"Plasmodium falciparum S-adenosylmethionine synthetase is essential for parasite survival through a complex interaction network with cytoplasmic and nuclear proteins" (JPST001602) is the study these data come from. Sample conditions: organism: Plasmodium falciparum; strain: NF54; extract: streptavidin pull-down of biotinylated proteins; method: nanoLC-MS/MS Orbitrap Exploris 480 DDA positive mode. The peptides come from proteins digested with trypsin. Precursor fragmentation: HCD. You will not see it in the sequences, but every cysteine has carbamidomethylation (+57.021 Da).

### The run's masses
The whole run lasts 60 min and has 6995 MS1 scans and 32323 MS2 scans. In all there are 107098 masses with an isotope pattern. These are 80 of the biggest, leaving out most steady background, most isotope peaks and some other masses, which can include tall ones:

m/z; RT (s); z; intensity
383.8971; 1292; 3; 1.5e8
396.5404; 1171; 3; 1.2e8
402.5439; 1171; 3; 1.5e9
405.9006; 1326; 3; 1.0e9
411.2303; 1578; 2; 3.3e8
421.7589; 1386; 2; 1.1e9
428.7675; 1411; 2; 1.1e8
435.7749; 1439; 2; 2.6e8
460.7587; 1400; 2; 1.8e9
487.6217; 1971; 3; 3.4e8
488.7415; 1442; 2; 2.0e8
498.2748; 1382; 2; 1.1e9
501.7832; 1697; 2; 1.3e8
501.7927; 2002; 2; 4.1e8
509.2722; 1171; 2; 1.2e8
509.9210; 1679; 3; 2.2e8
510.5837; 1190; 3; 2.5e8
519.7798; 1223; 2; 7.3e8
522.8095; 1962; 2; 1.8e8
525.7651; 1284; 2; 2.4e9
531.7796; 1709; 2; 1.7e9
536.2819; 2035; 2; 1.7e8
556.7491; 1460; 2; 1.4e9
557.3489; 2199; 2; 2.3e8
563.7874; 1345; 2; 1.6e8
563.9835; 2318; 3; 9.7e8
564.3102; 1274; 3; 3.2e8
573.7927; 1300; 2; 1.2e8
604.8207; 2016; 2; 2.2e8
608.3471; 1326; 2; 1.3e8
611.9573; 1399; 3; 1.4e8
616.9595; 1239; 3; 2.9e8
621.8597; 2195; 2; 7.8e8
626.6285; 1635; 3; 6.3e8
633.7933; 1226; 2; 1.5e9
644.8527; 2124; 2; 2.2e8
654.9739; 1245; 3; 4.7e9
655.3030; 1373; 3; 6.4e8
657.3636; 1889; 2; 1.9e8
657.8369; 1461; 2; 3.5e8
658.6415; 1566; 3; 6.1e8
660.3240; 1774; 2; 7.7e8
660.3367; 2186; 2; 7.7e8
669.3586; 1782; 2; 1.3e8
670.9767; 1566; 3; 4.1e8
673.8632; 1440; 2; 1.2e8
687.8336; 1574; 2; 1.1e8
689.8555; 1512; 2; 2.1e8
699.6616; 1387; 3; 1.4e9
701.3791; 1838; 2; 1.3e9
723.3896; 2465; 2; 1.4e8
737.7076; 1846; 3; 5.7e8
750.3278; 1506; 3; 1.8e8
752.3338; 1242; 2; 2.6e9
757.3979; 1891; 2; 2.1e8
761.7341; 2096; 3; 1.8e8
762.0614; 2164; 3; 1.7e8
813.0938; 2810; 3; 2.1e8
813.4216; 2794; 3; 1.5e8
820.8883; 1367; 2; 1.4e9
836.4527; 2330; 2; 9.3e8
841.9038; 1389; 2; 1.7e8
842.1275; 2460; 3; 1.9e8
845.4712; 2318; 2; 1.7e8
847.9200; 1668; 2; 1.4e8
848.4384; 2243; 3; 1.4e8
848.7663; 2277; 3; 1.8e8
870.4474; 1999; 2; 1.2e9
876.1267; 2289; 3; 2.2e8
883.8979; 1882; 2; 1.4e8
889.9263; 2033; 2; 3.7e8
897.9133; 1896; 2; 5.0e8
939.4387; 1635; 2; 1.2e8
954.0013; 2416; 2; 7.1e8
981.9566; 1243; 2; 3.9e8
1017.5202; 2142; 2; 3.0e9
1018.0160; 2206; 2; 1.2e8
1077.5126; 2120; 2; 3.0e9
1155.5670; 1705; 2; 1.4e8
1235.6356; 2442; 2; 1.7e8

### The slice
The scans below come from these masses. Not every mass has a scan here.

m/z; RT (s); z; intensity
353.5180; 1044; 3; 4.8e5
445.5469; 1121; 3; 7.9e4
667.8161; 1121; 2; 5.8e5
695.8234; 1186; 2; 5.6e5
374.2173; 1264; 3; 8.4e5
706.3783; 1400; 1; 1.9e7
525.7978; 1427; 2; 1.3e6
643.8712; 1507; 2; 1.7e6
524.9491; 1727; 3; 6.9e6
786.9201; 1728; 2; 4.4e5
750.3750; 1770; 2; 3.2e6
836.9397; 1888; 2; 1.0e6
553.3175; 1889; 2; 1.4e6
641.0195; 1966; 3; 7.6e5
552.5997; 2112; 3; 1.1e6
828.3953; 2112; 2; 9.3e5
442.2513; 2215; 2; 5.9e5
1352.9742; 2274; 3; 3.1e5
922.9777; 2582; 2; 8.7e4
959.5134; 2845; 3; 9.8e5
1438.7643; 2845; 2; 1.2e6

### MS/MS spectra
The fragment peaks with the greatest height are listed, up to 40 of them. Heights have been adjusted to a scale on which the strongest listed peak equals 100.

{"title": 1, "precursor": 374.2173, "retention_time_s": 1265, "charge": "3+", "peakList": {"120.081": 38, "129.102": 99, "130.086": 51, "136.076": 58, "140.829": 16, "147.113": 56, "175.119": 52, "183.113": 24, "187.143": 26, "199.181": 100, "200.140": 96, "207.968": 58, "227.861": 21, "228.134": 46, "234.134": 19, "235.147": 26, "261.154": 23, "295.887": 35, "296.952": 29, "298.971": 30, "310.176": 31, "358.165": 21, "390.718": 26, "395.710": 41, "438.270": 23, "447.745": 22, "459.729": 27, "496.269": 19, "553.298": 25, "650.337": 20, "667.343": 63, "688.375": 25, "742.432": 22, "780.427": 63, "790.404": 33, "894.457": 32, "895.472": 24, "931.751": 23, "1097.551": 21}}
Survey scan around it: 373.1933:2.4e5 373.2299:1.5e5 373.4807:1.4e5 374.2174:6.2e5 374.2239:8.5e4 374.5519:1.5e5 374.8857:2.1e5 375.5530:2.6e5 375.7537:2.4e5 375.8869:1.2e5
Peak annotations: 147.113 y1, 310.176 y2, 438.270 y3, 553.298 y4, 667.343 y5, 780.427 y6, 390.718 y6^2+, 129.102 y1-H2O, 130.086 y1-NH3, 199.181 a2, 136.076 immonium Y
First choice: LINLNDKYK (prob. 99%)

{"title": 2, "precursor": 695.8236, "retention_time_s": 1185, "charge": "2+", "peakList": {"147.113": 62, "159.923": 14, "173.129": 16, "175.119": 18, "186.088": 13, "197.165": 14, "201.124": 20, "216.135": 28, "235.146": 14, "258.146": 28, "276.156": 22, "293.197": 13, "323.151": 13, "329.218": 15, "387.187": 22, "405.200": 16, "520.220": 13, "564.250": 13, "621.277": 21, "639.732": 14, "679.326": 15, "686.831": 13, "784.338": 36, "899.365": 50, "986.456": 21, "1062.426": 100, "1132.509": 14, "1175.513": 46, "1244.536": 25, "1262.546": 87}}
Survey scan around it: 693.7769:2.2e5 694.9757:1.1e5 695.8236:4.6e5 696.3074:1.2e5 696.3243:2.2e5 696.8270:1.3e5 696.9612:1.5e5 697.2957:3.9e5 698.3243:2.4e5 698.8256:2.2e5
Peak annotations: 147.113 y1, 276.156 y2, 405.200 y3, 520.220 y4, 621.277 y5, 784.338 y6, 899.365 y7, 1062.426 y8, 1175.513 y9, 1262.546 y10, 216.135 b2, 329.218 b3, 986.456 b8, 1244.536 b10, 258.146 y2-H2O, 387.187 y3-H2O, 173.129 int SI-CO, 201.124 int SI
First choice: KSIYDYTDEEK (prob. 99%)

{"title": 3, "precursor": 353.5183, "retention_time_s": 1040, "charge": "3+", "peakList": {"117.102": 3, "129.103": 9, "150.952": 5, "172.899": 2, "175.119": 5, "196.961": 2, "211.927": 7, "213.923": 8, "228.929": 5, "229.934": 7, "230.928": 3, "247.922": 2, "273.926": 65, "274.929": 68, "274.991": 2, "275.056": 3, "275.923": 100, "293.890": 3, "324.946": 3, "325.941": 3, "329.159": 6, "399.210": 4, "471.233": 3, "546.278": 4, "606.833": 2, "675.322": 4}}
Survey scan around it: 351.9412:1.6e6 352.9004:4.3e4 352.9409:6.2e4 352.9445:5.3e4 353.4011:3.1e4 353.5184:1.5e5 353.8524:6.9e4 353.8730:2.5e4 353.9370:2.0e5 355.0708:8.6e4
Peak annotations: 175.119 y1, 399.210 y3, 546.278 y4, 675.322 y5, 329.159 y5-H2O^2+, 471.233 y8-H2O^2+
First choice: VQGVEFSHR (prob. 75%)

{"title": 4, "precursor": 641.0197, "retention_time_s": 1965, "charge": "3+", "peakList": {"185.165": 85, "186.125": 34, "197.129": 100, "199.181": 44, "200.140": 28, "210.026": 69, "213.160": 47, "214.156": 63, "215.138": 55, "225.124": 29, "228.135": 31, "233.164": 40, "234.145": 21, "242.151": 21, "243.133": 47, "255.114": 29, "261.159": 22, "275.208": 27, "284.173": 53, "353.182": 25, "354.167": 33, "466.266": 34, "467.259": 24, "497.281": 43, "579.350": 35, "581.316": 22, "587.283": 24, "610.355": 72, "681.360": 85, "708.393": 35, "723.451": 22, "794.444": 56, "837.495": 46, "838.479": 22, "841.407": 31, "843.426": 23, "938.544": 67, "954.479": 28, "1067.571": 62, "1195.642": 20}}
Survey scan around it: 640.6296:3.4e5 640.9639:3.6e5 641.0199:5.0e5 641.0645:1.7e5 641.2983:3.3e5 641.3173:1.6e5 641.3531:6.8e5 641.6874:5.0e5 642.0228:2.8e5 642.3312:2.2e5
Peak annotations: 284.173 y2, 497.281 y4, 723.451 y6, 837.495 y7, 938.544 y8, 1195.642 y10, 242.151 b2, 225.124 b2-NH3, 353.182 b3-H2O, 354.167 b3-NH3, 466.266 b4-H2O, 579.350 b5-H2O, 708.393 b6-H2O, 214.156 a2
First choice: QIEILEEQTNILNVHK (prob. 90%)

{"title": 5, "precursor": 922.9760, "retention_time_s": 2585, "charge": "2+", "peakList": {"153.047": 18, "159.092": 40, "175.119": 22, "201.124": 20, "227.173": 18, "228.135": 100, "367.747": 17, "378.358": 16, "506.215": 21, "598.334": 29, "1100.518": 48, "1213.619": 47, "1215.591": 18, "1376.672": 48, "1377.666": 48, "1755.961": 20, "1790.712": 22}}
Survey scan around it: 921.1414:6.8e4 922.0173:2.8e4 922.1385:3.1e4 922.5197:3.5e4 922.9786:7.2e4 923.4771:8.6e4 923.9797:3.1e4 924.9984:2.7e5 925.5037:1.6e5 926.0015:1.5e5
Peak annotations: 175.119 y1, 598.334 y4, 1100.518 y8, 1213.619 y9, 1376.672 y10, 228.135 b2, 1377.666 y10 iso1
First choice: LNLQYLCINDYIFR (prob. 90%)

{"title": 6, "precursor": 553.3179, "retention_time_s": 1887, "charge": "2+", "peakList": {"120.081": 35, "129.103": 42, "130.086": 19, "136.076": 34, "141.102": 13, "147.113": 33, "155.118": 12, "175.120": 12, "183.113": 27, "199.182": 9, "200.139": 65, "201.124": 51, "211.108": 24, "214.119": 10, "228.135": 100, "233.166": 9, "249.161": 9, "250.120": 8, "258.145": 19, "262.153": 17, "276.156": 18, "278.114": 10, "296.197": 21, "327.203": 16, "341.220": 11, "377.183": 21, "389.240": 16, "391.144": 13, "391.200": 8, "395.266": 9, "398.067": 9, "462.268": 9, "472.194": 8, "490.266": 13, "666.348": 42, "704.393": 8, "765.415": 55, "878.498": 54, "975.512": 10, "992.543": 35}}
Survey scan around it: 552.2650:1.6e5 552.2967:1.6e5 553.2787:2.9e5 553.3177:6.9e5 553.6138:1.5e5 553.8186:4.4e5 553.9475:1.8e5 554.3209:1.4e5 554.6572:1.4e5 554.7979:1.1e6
Peak annotations: 147.113 y1, 276.156 y2, 389.240 y3, 666.348 y5, 765.415 y6, 878.498 y7, 992.543 y8, 228.135 b2, 341.220 b3, 129.103 y1-H2O, 130.086 y1-NH3, 258.145 y2-H2O, 975.512 y8-NH3, 211.108 b2-NH3, 200.139 a2, 214.119 int VN, 250.120 int NY-CO, 278.114 int NY, 327.203 int NIV, 377.183 int VNY, 391.200 int NYI, 490.266 int IVNY, 136.076 immonium Y
First choice: INIVNYIEK (prob. 95%); else LNLVNIYEK (prob. 5%)
More than one sequence is compatible with the scan.

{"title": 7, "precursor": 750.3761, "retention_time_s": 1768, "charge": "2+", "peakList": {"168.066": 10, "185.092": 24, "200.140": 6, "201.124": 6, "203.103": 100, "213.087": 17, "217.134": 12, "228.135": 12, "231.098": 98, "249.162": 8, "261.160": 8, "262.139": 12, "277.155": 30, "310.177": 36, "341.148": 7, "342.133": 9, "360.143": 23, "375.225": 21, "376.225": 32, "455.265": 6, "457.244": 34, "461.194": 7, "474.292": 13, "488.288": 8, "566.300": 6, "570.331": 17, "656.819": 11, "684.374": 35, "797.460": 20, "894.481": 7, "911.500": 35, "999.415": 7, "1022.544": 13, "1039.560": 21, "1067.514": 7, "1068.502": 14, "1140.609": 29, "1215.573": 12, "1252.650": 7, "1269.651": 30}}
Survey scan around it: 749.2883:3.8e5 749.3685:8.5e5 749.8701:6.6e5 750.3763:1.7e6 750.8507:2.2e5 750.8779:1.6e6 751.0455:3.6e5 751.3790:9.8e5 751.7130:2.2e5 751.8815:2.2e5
Peak annotations: 310.177 y2, 457.244 y3, 570.331 y4, 684.374 y5, 797.460 y6, 911.500 y7, 1039.560 y8, 1140.609 y9, 1269.651 y10, 231.098 b2, 360.143 b3, 461.194 b4, 894.481 y7-NH3, 213.087 b2-H2O, 342.133 b3-H2O, 203.103 a2, 200.140 int NL-CO, 228.135 int NL, 261.160 int LF, 455.265 int NLNL, 488.288 int LNLF
First choice: TEETQNLNLFYK (prob. 99%)

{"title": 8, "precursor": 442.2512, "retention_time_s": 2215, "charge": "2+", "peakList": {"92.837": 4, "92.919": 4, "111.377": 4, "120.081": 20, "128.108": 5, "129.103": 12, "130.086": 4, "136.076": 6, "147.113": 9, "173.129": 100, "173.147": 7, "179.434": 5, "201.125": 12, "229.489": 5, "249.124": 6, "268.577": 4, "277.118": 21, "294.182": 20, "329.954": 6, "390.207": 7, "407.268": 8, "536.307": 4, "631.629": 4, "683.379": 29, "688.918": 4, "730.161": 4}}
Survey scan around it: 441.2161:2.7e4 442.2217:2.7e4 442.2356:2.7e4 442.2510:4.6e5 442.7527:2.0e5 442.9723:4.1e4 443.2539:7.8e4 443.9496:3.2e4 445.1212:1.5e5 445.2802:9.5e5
Peak annotations: 147.113 y1, 294.182 y2, 407.268 y3, 536.307 y4, 683.379 y5, 201.125 b2, 129.103 y1-H2O, 130.086 y1-NH3, 173.129 a2, 249.124 int FE-CO, 277.118 int FE, 120.081 immonium F
First choice: SLFELFK (prob. 90%); else SIFEIFK (prob. 5%)
The I/L forms fit the peaks equally well.

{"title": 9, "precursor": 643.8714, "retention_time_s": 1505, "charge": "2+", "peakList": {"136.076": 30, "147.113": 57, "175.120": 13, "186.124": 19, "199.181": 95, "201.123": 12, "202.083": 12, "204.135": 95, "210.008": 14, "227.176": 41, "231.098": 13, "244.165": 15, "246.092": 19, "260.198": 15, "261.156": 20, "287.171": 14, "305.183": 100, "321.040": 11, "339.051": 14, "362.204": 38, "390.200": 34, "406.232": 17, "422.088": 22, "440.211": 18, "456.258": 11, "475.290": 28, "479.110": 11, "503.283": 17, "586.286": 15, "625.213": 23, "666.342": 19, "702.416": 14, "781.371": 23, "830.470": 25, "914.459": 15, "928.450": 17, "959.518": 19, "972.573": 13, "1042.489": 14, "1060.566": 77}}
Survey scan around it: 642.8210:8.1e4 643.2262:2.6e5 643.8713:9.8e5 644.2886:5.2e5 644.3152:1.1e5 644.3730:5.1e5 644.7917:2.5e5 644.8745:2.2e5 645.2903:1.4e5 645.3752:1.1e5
Peak annotations: 147.113 y1, 261.156 y2, 362.204 y3, 475.290 y4, 702.416 y6, 830.470 y7, 959.518 y8, 1060.566 y9, 227.176 b2, 199.181 a2
First choice: ILTEQNIITNK (prob. 99%)
Probable co-eluting peptide: MNNFDYIGEGK, 2+, precursor 644.29. Ions: 204.135 y2, 246.092 b2, 390.200 y4, 503.283 y5, 781.371 y7, 1042.489 y9

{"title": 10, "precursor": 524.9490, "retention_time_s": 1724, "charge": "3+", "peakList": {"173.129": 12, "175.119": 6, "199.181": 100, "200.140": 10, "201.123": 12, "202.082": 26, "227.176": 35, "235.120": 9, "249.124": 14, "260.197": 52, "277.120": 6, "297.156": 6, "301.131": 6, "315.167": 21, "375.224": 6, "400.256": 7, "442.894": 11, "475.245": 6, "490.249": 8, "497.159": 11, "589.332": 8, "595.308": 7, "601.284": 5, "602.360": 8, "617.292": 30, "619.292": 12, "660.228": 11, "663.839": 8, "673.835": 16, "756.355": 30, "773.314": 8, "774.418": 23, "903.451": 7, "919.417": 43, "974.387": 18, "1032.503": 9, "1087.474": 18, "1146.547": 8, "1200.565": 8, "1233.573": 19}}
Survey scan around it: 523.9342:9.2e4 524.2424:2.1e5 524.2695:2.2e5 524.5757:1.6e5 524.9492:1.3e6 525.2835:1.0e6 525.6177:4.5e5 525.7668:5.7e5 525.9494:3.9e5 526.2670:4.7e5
Peak annotations: 260.197 y2, 375.224 y3, 490.249 y4, 619.292 y5, 756.355 y6, 919.417 y7, 1032.503 y8, 1146.547 y9, 1233.573 y10, 617.292 y10^2+, 673.835 y11^2+, 227.176 b2, 601.284 y5-H2O, 199.181 a2, 173.129 int IS-CO, 201.123 int IS, 202.082 int SN, 297.156 int ISN-H2O, 301.131 int YH, 315.167 int ISN
First choice: ILISNIYHEDDLK (prob. 99%)

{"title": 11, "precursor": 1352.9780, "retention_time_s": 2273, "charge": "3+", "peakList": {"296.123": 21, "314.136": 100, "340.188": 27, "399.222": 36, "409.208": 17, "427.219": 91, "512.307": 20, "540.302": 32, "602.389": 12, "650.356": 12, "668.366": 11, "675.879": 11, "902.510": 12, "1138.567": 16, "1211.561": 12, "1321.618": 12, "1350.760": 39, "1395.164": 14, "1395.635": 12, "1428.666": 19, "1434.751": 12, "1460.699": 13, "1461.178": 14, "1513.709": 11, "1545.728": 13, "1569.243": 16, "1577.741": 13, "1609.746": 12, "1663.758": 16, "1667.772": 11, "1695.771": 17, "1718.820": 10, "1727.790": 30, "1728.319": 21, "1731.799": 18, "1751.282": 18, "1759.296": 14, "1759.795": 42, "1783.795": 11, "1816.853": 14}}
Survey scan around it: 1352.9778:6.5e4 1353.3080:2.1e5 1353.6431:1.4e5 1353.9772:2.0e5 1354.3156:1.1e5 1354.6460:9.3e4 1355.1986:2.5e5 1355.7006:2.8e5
Peak annotations: 602.389 y6, 902.510 y8, 1350.760 y12, 675.879 y12^2+, 1759.296 y32^2+, 314.136 b3, 427.219 b4, 540.302 b5, 668.366 b7, 1138.567 b12, 296.123 b3-H2O, 409.208 b4-H2O, 650.356 b7-H2O, 399.222 a4, 512.307 a5, 340.188 int PEL, 1759.795 y32^2+ iso1
First choice: SPELIGAGDQGIMFGYATDETENYM(ox)PLTHHYATLLGK (prob. 30%); else SPELIGAGDQGIM(ox)FGYATDETENYMPLTHHYATLLGK (prob. 25%)
The peaks do not settle the modification site.

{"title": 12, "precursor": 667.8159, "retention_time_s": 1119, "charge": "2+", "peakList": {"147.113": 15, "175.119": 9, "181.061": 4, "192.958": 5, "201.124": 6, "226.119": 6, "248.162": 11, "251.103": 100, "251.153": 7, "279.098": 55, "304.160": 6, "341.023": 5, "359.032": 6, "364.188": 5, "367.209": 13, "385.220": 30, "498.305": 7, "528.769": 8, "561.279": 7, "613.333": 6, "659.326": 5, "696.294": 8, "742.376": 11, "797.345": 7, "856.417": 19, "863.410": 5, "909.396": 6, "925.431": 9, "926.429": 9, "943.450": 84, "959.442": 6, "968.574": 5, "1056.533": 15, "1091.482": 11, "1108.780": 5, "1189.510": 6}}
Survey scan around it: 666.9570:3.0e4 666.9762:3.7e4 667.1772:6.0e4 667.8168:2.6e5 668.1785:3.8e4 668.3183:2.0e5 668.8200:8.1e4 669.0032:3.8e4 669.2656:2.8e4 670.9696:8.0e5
Peak annotations: 147.113 y1, 248.162 y2, 385.220 y3, 498.305 y4, 613.333 y5, 742.376 y6, 856.417 y7, 943.450 y8, 1056.533 y9, 528.769 y9^2+, 279.098 b2, 367.209 y3-H2O, 925.431 y8-H2O, 926.429 y8-NH3, 251.103 a2, 364.188 a3, 201.124 int IS, 251.153 int IH
First choice: DYISNEDIHTK (prob. 99%)

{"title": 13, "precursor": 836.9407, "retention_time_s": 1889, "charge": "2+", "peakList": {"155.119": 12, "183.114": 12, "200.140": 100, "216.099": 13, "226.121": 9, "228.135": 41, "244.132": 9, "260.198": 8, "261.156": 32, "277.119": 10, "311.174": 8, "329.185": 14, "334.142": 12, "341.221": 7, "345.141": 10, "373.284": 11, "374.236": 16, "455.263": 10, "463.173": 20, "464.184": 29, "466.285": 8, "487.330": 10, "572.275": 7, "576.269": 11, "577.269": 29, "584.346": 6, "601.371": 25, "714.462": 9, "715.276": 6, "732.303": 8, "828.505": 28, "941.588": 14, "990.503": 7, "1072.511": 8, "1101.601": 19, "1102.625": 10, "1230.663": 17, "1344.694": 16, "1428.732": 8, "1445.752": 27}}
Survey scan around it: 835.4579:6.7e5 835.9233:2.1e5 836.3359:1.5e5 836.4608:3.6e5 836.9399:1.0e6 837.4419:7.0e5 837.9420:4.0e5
Peak annotations: 261.156 y2, 374.236 y3, 487.330 y4, 601.371 y5, 714.462 y6, 828.505 y7, 941.588 y8, 1101.601 y9, 1230.663 y10, 1344.694 y11, 1445.752 y12, 228.135 b2, 329.185 b3, 572.275 b5, 732.303 b6, 1072.511 b9, 244.132 y2-NH3, 584.346 y5-NH3, 1428.732 y12-NH3, 311.174 b3-H2O, 715.276 b6-NH3, 200.140 a2, 216.099 int TN, 341.221 int INI, 345.141 int TNE, 455.263 int ININ
First choice: NITNECININLINK (prob. 99%)

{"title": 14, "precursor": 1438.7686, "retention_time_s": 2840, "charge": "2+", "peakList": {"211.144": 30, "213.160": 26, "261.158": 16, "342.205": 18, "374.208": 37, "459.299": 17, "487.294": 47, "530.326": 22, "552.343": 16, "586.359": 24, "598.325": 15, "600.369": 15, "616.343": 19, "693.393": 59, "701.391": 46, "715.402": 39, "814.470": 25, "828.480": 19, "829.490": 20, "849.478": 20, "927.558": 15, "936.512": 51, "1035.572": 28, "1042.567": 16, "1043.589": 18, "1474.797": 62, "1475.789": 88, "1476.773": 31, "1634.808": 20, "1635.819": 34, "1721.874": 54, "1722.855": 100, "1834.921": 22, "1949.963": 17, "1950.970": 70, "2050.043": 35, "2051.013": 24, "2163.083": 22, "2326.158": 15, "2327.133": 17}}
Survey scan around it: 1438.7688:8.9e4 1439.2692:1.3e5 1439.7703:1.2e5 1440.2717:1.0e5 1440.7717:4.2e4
Peak annotations: 261.158 y2, 530.326 y5, 693.393 y6, 849.478 y8, 936.512 y9, 1035.572 y10, 1474.797 y14, 1634.808 y15, 1721.874 y16, 1834.921 y17, 1949.963 y18, 213.160 b2, 342.205 b3, 552.343 b5, 715.402 b6, 828.480 b7, 927.558 b8, 1042.567 b9, 211.144 int PI, 374.208 int PIY, 487.294 int PIYL, 586.359 int PIYLV, 701.391 int PIYLVD, 829.490 b7 iso1, 1475.789 y14 iso1, 1635.819 y15 iso1
First choice: LVEPIYLVDISCPQDVVSGVYGVLNK (prob. 99%)

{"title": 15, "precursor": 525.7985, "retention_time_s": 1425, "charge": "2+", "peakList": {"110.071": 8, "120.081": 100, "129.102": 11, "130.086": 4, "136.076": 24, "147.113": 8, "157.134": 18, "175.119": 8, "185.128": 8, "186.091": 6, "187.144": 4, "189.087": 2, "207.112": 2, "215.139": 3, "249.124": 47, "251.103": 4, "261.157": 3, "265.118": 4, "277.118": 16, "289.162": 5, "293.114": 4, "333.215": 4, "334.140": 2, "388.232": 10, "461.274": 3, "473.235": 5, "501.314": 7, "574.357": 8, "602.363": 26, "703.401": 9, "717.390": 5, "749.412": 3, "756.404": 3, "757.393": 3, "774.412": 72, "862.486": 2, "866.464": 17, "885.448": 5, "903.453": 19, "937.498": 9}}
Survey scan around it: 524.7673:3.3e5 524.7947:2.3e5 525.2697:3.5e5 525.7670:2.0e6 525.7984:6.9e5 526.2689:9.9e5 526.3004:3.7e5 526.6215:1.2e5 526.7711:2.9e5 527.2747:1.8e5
Peak annotations: 147.113 y1, 333.215 y3, 461.274 y4, 574.357 y5, 703.401 y6, 866.464 y7, 937.498 y8, 185.128 b2, 129.102 y1-H2O, 130.086 y1-NH3, 157.134 a2, 136.076 immonium Y
First choice: LAYEIQSVK (prob. 99%)
Probable co-eluting peptide: FEGDTLVNR, 2+, precursor 525.77. Ions: 175.119 y1, 277.118 b2, 289.162 y2, 334.140 b3, 388.232 y3, 501.314 y4, 602.363 y5, 717.390 y6, 774.412 y7, 903.453 y8

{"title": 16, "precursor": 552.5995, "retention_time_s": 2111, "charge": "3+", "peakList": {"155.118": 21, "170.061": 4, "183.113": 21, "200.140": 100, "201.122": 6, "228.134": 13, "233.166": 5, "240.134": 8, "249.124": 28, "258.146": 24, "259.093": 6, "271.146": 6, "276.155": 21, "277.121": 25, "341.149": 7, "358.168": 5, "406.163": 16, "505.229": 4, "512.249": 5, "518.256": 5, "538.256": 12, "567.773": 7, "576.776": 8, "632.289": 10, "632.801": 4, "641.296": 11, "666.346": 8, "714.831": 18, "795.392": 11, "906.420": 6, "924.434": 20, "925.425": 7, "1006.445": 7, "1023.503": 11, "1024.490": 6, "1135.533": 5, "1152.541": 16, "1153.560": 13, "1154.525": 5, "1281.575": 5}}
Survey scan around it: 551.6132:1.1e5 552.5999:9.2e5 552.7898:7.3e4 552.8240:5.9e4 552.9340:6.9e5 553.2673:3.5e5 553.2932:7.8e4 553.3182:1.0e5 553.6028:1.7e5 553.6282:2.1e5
Peak annotations: 276.155 y2, 538.256 y4, 666.346 y5, 795.392 y6, 924.434 y7, 1023.503 y8, 512.249 y8^2+, 1152.541 y9, 576.776 y9^2+, 1281.575 y10, 641.296 y10^2+, 714.831 y11^2+, 228.134 b2, 258.146 y2-H2O, 906.420 y7-H2O, 567.773 y9-H2O^2+, 632.289 y10-H2O^2+, 200.140 a2, 249.124 int FE-CO, 259.093 int EE, 277.121 int FE, 406.163 int FEE, 505.229 int FEEV
First choice: NIFEEVEEKFDEK (prob. 99%)

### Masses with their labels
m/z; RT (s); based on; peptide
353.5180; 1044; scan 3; VQGVEFSHR (uncertain)
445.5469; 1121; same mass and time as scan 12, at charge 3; DYISNEDIHTK
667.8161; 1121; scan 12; DYISNEDIHTK
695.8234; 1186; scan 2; KSIYDYTDEEK
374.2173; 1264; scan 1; LINLNDKYK
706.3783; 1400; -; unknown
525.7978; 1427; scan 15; LAYEIQSVK
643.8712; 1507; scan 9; ILTEQNIITNK
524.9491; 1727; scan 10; ILISNIYHEDDLK
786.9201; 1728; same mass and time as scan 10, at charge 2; ILISNIYHEDDLK
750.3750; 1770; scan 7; TEETQNLNLFYK
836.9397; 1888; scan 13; NITNECININLINK
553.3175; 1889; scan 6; INIVNYIEK
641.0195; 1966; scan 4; QIEILEEQTNILNVHK
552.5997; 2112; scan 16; NIFEEVEEKFDEK
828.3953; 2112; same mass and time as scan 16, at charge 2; NIFEEVEEKFDEK
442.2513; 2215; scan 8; SLFELFK
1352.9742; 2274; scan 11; SPELIGAGDQGIMFGYATDETENYM(ox)PLTHHYATLLGK (only a guess)
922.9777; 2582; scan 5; LNLQYLCINDYIFR
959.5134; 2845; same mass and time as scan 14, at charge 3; LVEPIYLVDISCPQDVVSGVYGVLNK
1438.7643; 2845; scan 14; LVEPIYLVDISCPQDVVSGVYGVLNK